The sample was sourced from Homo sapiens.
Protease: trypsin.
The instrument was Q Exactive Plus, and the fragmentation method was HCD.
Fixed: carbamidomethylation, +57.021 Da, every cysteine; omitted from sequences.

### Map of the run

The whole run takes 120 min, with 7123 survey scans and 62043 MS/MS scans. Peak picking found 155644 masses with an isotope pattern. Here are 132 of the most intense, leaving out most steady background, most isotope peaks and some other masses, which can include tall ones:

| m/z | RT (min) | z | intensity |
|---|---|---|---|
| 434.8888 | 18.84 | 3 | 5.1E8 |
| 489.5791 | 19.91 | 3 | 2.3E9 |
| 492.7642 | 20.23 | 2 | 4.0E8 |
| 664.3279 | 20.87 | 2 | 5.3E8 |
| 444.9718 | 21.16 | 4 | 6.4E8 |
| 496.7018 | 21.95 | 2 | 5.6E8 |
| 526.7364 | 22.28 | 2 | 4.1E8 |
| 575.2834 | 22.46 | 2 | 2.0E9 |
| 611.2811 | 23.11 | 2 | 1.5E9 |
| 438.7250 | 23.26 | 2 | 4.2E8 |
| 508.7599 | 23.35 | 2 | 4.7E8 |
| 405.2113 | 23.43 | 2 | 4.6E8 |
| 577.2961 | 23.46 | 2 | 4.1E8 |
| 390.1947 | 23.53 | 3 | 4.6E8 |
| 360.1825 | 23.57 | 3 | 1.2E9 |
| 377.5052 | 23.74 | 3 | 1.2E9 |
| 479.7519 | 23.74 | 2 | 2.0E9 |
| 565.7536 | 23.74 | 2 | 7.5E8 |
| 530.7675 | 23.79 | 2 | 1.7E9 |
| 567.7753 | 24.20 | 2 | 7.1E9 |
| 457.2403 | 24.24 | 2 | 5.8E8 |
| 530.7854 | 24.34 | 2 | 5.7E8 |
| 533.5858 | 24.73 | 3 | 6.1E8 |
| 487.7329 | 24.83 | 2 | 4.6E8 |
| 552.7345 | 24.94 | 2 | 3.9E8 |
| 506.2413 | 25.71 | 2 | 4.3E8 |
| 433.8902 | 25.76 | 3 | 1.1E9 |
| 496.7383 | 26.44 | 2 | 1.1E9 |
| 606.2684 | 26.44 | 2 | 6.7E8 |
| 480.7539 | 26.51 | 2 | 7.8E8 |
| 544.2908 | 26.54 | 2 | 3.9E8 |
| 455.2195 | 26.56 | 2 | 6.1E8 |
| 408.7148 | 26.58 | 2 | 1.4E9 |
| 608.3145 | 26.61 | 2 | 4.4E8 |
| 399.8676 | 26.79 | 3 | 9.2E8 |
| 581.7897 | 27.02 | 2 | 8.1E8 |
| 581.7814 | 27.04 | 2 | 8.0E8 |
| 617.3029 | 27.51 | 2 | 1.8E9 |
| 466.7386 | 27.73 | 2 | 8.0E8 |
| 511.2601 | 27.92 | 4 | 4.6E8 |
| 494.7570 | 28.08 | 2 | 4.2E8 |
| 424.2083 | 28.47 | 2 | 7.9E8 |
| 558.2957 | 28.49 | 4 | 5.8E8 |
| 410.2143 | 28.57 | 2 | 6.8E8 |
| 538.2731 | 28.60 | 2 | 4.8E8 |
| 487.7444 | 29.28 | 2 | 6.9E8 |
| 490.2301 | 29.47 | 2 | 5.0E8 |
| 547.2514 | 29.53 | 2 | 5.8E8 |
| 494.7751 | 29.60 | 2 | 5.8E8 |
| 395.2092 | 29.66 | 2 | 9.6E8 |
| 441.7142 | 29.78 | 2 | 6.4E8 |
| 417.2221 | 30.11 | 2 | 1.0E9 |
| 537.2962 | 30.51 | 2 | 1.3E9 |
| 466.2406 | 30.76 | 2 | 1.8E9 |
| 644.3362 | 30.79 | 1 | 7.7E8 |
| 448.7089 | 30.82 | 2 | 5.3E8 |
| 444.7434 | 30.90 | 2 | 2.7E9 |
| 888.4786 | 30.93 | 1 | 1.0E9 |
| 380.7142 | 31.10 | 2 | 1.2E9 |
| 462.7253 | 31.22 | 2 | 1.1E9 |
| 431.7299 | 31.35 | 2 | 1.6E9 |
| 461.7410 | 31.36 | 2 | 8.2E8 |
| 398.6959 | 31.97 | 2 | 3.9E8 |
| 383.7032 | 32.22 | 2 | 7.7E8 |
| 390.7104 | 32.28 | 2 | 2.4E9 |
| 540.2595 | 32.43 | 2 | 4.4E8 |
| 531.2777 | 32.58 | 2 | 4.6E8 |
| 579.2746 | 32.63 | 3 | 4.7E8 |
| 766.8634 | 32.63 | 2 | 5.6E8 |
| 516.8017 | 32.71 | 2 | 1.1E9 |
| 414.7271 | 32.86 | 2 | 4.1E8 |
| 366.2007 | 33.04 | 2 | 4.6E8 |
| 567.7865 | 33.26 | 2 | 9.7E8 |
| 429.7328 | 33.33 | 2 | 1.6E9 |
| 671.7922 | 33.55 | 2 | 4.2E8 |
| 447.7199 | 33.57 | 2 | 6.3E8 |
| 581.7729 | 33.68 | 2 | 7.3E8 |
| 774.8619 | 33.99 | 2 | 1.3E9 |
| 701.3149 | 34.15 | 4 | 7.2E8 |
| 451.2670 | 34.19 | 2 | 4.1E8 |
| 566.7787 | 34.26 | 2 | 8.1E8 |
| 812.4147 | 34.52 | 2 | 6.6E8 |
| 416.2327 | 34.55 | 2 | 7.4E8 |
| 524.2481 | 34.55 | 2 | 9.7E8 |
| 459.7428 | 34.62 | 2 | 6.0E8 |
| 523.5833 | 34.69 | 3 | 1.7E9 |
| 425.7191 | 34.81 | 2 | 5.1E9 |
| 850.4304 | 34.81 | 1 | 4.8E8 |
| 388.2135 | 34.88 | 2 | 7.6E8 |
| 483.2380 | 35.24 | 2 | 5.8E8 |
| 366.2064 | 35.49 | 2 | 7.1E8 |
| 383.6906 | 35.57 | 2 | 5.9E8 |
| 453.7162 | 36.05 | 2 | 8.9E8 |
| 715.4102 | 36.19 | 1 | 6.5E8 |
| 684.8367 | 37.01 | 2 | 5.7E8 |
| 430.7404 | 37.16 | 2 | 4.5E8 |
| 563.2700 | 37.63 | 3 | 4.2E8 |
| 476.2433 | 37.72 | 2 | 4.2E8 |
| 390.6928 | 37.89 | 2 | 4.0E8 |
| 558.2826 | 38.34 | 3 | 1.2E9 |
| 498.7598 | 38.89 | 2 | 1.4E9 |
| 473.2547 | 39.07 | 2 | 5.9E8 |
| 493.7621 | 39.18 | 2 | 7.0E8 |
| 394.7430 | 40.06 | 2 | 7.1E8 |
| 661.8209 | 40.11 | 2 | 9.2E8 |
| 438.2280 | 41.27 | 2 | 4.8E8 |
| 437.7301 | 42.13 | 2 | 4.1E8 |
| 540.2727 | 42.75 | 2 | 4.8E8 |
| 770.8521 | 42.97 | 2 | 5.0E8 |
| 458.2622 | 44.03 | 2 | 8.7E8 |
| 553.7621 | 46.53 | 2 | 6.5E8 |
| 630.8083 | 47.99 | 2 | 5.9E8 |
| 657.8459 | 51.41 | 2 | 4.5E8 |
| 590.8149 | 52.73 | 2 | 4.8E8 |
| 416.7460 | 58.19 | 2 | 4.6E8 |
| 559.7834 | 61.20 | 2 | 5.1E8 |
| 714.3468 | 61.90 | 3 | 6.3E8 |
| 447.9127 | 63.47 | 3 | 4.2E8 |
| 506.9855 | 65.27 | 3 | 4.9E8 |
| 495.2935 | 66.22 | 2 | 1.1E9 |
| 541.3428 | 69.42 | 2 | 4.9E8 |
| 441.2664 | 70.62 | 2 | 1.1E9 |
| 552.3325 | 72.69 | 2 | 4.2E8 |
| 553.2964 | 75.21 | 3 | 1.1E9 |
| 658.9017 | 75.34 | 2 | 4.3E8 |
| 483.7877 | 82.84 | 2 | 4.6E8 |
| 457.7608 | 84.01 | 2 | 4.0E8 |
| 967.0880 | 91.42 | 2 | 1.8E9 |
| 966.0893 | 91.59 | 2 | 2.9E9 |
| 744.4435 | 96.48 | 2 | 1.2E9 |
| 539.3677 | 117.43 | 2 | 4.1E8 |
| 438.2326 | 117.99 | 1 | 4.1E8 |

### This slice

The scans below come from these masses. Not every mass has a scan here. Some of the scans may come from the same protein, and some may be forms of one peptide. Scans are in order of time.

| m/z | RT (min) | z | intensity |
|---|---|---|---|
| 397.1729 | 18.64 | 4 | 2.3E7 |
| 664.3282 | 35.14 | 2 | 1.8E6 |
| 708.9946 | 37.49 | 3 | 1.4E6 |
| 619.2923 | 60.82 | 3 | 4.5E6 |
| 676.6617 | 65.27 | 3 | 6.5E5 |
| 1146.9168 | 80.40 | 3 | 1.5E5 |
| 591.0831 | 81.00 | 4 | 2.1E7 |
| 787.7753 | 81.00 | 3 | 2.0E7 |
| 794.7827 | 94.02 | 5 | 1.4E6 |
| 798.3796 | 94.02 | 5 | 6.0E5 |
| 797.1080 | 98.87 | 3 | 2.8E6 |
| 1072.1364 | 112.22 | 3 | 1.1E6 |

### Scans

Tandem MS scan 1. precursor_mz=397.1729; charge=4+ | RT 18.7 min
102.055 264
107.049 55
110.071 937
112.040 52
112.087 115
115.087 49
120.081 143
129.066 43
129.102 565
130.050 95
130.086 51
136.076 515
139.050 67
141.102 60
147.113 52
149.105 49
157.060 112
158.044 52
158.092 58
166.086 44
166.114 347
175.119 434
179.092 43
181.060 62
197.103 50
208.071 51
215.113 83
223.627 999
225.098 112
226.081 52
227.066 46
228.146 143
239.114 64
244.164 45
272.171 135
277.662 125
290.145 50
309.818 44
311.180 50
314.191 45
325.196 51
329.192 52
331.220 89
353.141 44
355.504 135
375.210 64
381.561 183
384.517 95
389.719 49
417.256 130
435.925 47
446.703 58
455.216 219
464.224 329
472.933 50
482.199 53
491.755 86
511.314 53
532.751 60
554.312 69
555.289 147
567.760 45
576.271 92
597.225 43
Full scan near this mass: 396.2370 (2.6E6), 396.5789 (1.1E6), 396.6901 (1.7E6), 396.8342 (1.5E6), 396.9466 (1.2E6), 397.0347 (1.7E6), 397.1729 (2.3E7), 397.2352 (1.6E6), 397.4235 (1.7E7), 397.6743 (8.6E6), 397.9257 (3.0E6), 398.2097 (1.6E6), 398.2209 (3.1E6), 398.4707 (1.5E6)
Marked peaks:
y1: 175.119
y2: 331.220
y2(2+): 166.114
y3(2+): 223.627
y7(2+): 464.224
y7(3+): 309.818
y8(2+): 532.751
y8(3+): 355.504
y9(2+): 576.271
y9(3+): 384.517
b1: 158.044
y1-NH3: 158.092
y2-NH3: 314.191
y3-NH3(2+): 215.113
y7-H2O(2+): 455.216
y9-NH3(2+): 567.760
a1: 130.050
internal SH-CO: 197.103
internal SH: 225.098
internal HT: 239.114
internal HTQD: 482.199
immonium E: 102.055
immonium H: 110.071
immonium R-NH3: 112.087
immonium Y: 136.076
Proposed peptide: [Formyl]-ENYSHHTQDDRR
Est. probability: 70%
Runners-up: none close

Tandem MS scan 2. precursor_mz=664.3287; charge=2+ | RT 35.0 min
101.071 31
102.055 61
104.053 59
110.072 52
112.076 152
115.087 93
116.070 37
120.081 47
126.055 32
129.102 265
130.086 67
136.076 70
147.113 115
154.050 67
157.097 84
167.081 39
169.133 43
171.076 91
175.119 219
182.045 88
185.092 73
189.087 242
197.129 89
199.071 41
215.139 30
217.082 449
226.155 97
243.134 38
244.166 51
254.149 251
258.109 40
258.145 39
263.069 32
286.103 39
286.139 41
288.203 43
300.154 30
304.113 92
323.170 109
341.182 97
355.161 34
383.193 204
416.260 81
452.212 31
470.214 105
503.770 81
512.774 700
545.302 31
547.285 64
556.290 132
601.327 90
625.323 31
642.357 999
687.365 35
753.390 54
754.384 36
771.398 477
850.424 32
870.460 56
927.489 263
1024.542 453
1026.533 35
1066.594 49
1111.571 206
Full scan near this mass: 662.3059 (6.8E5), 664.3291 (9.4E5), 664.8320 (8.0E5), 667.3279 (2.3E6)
Marked peaks:
y1: 175.119
y2: 288.203
y3: 416.260
y4: 545.302
y5: 642.357
y6: 771.398
y7: 927.489
y8: 1024.542
y8(2+): 512.774
y9: 1111.571
y9(2+): 556.290
b2: 217.082
b3: 304.113
y5-NH3: 625.323
y6-H2O: 753.390
y8-H2O(2+): 503.770
y9-H2O(2+): 547.285
b2-H2O: 199.071
b3-H2O: 286.103
a2: 189.087
internal SP-CO: 157.097
internal SP-H2O: 167.081
internal SP: 185.092
internal PK[Formyl]-CO: 226.155
internal PK[Formyl]: 254.149
internal EQ: 258.109
internal K[Formyl]E-CO: 258.145
internal K[Formyl]E: 286.139
internal SPK[Formyl]-H2O: 323.170
internal SPK[Formyl]: 341.182
internal PEQ: 355.161
internal PK[Formyl]E: 383.193
immonium Q: 101.071
immonium E: 102.055
Proposed peptide: SESPK[Formyl]EPEQLR
Est. probability: 90%
Runners-up: none close

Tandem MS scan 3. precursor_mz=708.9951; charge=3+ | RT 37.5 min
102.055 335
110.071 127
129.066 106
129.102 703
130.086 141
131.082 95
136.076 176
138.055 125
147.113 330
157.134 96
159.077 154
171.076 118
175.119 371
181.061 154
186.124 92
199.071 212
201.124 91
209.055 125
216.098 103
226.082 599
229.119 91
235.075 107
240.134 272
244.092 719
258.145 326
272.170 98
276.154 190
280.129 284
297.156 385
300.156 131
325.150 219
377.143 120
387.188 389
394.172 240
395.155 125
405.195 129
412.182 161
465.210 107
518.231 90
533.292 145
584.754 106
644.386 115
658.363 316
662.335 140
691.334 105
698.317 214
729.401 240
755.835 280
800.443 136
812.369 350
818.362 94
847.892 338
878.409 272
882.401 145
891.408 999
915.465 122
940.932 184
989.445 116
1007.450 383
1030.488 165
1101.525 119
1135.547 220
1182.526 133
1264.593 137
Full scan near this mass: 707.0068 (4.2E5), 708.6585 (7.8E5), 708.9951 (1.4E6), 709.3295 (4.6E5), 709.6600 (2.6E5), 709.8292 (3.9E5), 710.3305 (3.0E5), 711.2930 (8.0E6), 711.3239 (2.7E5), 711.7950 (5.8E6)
Marked peaks:
y1: 147.113
y2: 276.154
y3: 405.195
y4: 533.292
y5: 662.335
y7: 878.409
y8: 1007.450
y9: 1135.547
y10: 1264.593
y11(2+): 698.317
y12(2+): 755.835
y13(2+): 812.369
y14(2+): 847.892
y15(2+): 891.408
b2: 244.092
y1-H2O: 129.102
y1-NH3: 130.086
y2-H2O: 258.145
y3-H2O: 387.188
y15-H2O(2+): 882.401
b2-H2O: 226.082
b3-H2O: 325.150
b4-H2O: 412.182
a1: 102.055
a2: 216.098
internal SA-CO: 131.082
internal SA: 159.077
internal LD-CO: 201.124
internal LD: 229.119
internal ALD: 300.156
internal MEKE: 518.231
Proposed peptide: ENVSALDMEKESEEKEEK picked at isotope +1
Est. probability: 99%
Runners-up: none close

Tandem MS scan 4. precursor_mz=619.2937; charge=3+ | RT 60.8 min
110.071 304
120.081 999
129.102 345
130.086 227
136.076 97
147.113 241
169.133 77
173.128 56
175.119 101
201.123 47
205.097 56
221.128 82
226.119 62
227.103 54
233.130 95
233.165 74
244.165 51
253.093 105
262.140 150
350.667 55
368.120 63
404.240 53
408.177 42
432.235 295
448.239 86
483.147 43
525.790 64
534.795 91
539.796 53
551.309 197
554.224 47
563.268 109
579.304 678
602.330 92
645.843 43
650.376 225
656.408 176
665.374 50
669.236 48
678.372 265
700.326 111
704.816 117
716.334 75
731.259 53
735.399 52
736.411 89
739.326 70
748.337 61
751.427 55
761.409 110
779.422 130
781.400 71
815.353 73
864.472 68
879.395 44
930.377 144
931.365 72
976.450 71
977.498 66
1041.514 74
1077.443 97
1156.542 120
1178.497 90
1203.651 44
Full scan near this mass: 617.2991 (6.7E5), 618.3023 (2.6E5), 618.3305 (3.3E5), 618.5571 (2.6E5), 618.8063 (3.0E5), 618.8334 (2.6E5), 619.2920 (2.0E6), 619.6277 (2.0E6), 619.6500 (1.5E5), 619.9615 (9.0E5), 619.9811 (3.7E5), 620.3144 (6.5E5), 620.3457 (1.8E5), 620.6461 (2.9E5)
Marked peaks:
y1: 147.113
y2: 262.140
y4: 448.239
y5: 563.268
y6: 700.326
y6(2+): 350.667
y7: 815.353
y7(2+): 408.177
y8: 930.377
y9: 1077.443
y10: 1178.497
b4: 432.235
b5: 579.304
b6: 678.372
b7: 779.422
b9: 1041.514
b10: 1156.542
b12(2+): 704.816
b13(2+): 748.337
y1-H2O: 129.102
y1-NH3: 130.086
b7-H2O: 761.409
b13-H2O(2+): 739.326
a4: 404.240
a5: 551.309
a6: 650.376
a7: 751.427
internal VT-CO: 173.128
internal VT: 201.123
internal GF: 205.097
internal DH: 253.093
internal DDH: 368.120
internal DDHD: 483.147
immonium H: 110.071
immonium F: 120.081
Proposed peptide: RGFAFVTFDDHDSVDK
Est. probability: 99%
Runners-up: none close

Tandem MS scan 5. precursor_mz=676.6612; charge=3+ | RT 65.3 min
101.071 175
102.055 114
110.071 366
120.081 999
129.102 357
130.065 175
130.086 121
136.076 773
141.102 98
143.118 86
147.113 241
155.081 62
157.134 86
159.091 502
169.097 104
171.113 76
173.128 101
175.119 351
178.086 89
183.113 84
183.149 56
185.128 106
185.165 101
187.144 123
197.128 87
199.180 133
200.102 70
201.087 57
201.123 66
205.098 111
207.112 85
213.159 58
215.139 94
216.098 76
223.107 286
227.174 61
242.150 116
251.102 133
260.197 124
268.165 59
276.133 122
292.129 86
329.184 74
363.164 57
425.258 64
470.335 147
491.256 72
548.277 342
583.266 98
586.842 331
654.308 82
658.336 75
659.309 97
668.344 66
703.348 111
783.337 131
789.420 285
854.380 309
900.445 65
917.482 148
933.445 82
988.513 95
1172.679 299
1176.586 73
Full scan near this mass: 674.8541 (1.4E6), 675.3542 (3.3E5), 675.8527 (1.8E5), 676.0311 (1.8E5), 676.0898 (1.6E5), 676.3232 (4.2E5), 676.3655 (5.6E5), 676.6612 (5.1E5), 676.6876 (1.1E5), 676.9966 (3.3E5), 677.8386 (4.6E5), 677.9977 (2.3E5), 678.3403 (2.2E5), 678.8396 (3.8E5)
Marked peaks:
y1: 175.119
y5: 491.256
y6: 548.277
y8: 789.420
y9: 917.482
y10: 988.513
b5: 583.266
b6: 654.308
b7: 783.337
b8: 854.380
y7-NH3: 659.309
y9-NH3: 900.445
internal AVA: 242.150
immonium Q: 101.071
immonium E: 102.055
immonium H: 110.071
immonium W: 159.091
Proposed peptide: HM[Oxidation]QAVAEAWAQLQGSSAAR
Est. probability: 99%
Runners-up: none close

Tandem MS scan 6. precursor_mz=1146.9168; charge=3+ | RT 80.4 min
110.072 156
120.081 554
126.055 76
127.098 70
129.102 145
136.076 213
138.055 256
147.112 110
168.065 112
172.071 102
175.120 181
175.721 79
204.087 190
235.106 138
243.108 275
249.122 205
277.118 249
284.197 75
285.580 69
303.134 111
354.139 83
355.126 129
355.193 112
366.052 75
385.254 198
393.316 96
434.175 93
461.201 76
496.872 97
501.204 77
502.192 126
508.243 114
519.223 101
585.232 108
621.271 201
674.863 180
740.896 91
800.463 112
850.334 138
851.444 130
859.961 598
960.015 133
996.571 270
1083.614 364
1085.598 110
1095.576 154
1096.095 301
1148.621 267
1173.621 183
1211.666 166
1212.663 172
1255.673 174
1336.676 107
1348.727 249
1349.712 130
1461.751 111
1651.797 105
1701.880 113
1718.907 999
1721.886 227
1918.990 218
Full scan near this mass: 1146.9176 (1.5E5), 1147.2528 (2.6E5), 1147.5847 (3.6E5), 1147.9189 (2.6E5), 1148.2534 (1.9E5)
Marked peaks:
y1: 175.120
y3: 385.254
y7: 800.463
y9: 996.571
y10: 1083.614
y11: 1211.666
y12: 1348.727
y12(2+): 674.863
y16: 1718.907
y16(2+): 859.961
y18(2+): 960.015
y23(2+): 1173.621
b2: 277.118
b5: 519.223
y16-NH3: 1701.880
y16-NH3(2+): 851.444
b5-H2O: 501.204
b5-NH3: 502.192
a2: 249.122
internal NG: 172.071
internal NGA: 243.108
immonium H: 110.072
immonium F: 120.081
immonium Y: 136.076
y11+i: 1212.663
Proposed peptide: FENGAFTYYGVSALTVPSSVHQSPVSSLQPIR
Est. probability: 90%
Runners-up: none close

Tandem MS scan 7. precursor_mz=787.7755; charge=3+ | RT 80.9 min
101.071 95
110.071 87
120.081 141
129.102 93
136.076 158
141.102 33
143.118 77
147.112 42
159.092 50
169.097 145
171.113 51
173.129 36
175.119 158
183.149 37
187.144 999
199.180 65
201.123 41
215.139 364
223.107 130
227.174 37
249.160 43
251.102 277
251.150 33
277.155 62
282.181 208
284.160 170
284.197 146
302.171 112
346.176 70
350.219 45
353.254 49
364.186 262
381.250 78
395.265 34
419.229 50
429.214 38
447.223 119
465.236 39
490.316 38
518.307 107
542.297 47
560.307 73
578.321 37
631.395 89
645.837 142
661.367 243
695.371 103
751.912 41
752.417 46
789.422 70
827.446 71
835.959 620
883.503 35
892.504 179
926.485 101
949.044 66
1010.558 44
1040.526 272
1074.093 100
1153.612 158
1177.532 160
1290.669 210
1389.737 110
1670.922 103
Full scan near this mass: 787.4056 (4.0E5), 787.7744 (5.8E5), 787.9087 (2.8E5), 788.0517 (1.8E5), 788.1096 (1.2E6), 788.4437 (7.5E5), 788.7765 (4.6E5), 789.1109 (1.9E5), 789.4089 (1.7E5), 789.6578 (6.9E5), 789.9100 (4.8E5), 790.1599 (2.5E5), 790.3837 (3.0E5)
Marked peaks:
y1: 175.119
y5: 661.367
y6: 789.422
y7: 926.485
y8: 1040.526
y9: 1153.612
y10: 1290.669
y10(2+): 645.837
y11: 1389.737
y11(2+): 695.371
y12(2+): 751.912
y14: 1670.922
y14(2+): 835.959
y15(2+): 892.504
y16(2+): 949.044
y18(2+): 1074.093
b2: 215.139
b3: 302.171
b4: 465.236
b5: 578.321
y14-NH3(2+): 827.446
y15-H2O(2+): 883.503
b3-H2O: 284.160
b4-H2O: 447.223
b5-H2O: 560.307
a2: 187.144
internal PA-CO: 141.102
internal PA: 169.097
internal LS-CO: 173.129
internal LL-CO: 199.180
internal LS: 201.123
internal SY-CO: 223.107
internal LL: 227.174
internal YL-CO: 249.160
internal SY: 251.102
internal HI: 251.150
internal YL: 277.155
internal LPA: 282.181
internal AIV: 284.197
internal LSY-H2O: 346.176
internal IVH: 350.219
internal LSY: 364.186
internal PAIV: 381.250
internal LLPA: 395.265
internal PAIVH: 518.307
internal PAIVHI: 631.395
immonium Q: 101.071
immonium H: 110.071
immonium F: 120.081
immonium Y: 136.076
y12(2+)+i: 752.417
Proposed peptide: TLSYLLPAIVHINHQPFLER
Est. probability: 99%
Runners-up: none close

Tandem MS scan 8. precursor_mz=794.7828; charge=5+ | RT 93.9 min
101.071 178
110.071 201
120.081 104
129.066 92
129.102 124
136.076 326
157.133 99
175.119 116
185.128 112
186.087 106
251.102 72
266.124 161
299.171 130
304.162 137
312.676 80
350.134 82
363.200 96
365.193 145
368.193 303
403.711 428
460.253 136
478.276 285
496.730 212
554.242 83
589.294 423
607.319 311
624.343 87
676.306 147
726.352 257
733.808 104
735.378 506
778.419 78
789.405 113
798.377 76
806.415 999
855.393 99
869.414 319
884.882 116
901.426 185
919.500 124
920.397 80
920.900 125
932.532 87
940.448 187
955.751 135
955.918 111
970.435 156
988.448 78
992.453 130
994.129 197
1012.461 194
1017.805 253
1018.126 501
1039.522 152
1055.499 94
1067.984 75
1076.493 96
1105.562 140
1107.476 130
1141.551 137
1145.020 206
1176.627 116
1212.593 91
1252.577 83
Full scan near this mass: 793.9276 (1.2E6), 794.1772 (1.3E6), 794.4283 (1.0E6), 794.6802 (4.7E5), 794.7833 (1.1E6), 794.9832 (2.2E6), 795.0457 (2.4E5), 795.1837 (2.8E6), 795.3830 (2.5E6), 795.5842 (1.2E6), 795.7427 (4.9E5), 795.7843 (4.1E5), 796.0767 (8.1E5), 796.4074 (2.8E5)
Marked peaks:
y1: 175.119
y3: 363.200
y5: 589.294
y6: 726.352
y7: 855.393
y8: 992.453
y8(2+): 496.730
y9: 1107.476
y9(2+): 554.242
y11(2+): 676.306
y15(2+): 884.882
y16(2+): 920.397
y17(2+): 955.918
y18(2+): 1012.461
y19(2+): 1076.493
y20(2+): 1145.020
y24(3+): 901.426
y26(3+): 994.129
y27(3+): 1017.805
y28(3+): 1055.499
b2: 266.124
b3: 365.193
b4: 478.276
b5: 607.319
b5(2+): 304.162
b6: 735.378
b6(2+): 368.193
b7: 806.415
b7(2+): 403.711
b8: 919.500
b8(2+): 460.253
b10: 1105.562
y19-NH3(2+): 1067.984
a7: 778.419
internal AL-CO: 157.133
internal AL: 185.128
internal ADY: 350.134
immonium Q: 101.071
immonium H: 110.071
immonium Y: 136.076
y16(2+)+i: 920.900
Proposed peptide: HQVLEQALADYAQTIHQLAASSQDMIDHEHPESTR
Est. probability: 99%
Runners-up: none close

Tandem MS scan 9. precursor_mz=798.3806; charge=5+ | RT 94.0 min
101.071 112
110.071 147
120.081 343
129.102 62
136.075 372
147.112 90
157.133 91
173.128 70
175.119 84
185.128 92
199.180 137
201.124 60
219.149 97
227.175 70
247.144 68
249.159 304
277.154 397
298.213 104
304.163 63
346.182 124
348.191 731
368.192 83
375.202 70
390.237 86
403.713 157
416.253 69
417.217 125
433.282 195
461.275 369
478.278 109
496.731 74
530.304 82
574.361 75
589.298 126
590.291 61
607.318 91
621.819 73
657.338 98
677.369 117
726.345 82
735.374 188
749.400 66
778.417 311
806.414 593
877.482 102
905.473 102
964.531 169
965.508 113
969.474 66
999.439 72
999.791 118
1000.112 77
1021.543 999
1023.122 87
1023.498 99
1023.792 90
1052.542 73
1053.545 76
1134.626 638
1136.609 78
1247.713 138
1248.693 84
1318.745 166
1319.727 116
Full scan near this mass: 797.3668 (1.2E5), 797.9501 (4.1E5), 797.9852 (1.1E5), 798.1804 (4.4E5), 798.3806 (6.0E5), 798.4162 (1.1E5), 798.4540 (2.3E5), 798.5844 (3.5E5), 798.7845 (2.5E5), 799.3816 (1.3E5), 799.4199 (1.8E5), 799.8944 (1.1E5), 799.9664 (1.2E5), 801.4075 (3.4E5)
Marked peaks:
y1: 175.119
y5: 589.298
y6: 726.345
y8(2+): 496.731
y26(3+): 999.439
y27(3+): 1023.122
b4: 478.278
b5: 607.318
b5(2+): 304.163
b6: 735.374
b6(2+): 368.192
b7: 806.414
b7(2+): 403.713
b5-NH3: 590.291
b18-H2O(2+): 1021.543
a7: 778.417
immonium Q: 101.071
immonium H: 110.071
immonium Y: 136.075
Proposed peptide: HQVLEQALADYAQTIHQLAASSQDM[Oxidation]IDHEHPESTR picked at isotope +2
Est. probability: 65%
Runners-up: HQVLEQALADYAQTIHQ[Deamidated]LAASSQDM[Oxidation]IDHEHPESTR picked at isotope +1 (confidence 10%); HQVLEQALADYAQ[Deamidated]TIHQLAASSQDM[Oxidation]IDHEHPESTR picked at isotope +1 (confidence 10%); HQVLEQALADYAQTIHQLAASSQ[Deamidated]DM[Oxidation]IDHEHPESTR picked at isotope +1 (confidence 5%)
The extra dalton could be deamidation or an isotope peak.

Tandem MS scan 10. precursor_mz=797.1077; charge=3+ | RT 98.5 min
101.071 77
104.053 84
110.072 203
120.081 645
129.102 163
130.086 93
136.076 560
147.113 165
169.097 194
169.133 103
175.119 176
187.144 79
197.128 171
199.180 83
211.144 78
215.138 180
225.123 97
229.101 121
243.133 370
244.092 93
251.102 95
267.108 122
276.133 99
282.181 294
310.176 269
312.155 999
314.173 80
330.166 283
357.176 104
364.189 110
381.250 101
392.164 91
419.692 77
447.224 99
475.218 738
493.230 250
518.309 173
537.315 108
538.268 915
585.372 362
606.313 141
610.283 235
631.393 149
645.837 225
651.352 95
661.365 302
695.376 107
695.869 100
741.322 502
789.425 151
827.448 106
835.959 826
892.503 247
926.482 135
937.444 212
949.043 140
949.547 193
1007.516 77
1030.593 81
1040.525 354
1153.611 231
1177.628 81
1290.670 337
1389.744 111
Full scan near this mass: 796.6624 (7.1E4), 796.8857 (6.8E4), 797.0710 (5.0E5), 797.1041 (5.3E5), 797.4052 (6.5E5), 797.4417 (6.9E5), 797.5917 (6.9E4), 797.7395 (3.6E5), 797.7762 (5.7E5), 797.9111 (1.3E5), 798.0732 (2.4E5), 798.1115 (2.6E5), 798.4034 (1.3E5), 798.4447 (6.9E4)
Compared with scan 7, the neutral mass is about 28.00 Da heavier. Recurring here: scan 7's y9, y10, y10(2+), y11, y11(2+), y14(2+), y15(2+) and y16(2+). Shifted by that mass: scan 7's b2 to 243.133, b3 to 330.166, b4 to 493.230, b5 to 606.313.
Marked peaks:
y1: 175.119
y5: 661.365
y6: 789.425
y7: 926.482
y8: 1040.525
y9: 1153.611
y10: 1290.670
y10(2+): 645.837
y11: 1389.744
y11(2+): 695.376
y14(2+): 835.959
y15(2+): 892.503
y16(2+): 949.043
b2: 243.133
b3: 330.166
b4: 493.230
b5: 606.313
y14-NH3(2+): 827.448
b2-H2O: 225.123
b3-H2O: 312.155
b4-H2O: 475.218
a2: 215.138
internal PA: 169.097
internal LP: 211.144
internal SY: 251.102
internal LPA: 282.181
internal LSY: 364.189
internal PAIV: 381.250
internal PAIVH: 518.309
internal PAIVHI: 631.393
immonium Q: 101.071
immonium H: 110.072
immonium F: 120.081
immonium Y: 136.076
y16(2+)+i: 949.547
Proposed peptide: [Formyl]-TLSYLLPAIVHINHQPFLER
Est. probability: 85%
Runners-up: none close

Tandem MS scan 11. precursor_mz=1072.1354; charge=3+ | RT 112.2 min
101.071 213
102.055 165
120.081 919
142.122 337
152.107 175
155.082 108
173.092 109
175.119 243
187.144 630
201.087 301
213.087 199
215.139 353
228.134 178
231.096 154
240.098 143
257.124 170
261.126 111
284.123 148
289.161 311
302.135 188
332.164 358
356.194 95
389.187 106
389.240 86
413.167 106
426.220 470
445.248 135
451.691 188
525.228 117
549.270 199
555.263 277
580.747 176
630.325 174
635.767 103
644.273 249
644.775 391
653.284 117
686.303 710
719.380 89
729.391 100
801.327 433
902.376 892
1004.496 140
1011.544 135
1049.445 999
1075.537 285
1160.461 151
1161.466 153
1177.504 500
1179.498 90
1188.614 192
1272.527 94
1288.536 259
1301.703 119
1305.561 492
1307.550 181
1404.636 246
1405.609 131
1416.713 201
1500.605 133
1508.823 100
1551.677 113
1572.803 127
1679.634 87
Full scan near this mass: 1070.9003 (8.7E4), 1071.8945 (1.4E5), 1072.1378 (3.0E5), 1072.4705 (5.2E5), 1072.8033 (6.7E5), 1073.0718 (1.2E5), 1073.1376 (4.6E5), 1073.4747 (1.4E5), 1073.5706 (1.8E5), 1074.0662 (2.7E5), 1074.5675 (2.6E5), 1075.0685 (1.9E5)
Marked peaks: nothing assigned
Proposed peptide: unidentified

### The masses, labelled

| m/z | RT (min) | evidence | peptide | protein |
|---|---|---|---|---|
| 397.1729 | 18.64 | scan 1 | [Formyl]-ENYSHHTQDDRR (uncertain) | TAF15, if the peptide is right |
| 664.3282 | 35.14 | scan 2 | SESPK[Formyl]EPEQLR | HNRNPA1 (or a close relative) |
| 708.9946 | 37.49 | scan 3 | ENVSALDMEKESEEKEEK picked at isotope +1 | PNN |
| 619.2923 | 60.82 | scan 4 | RGFAFVTFDDHDSVDK | HNRNPA1 (or a close relative) |
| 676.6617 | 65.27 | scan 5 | HM[Oxidation]QAVAEAWAQLQGSSAAR | SPTBN2 |
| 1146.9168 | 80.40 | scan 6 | FENGAFTYYGVSALTVPSSVHQSPVSSLQPIR | CNNM3 |
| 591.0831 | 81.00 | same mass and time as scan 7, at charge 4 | TLSYLLPAIVHINHQPFLER | DDX5 |
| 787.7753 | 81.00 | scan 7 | TLSYLLPAIVHINHQPFLER | DDX5 |
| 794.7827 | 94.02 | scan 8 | HQVLEQALADYAQTIHQLAASSQDMIDHEHPESTR | SPTBN2 |
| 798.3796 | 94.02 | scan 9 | HQVLEQALADYAQTIHQLAASSQDM[Oxidation]IDHEHPESTR picked at isotope +2 (uncertain) | SPTBN2 |
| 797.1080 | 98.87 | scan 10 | [Formyl]-TLSYLLPAIVHINHQPFLER | DDX5 |
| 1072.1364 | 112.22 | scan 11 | unknown | - |

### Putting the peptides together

- Scans 2 and 4: 2 peptides of Heterogeneous nuclear ribonucleoprotein A1 (HNRNPA1, P09651). These scans cover residues 4-14 and 146-161 of its 372 residues. Each could also come from a close relative.
- Scans 5, 8 and 9: 2 peptides of Spectrin beta chain, non-erythrocytic 2 (SPTBN2, O15020). These scans cover residues 1630-1664 and 1881-1899 of its 2390 residues.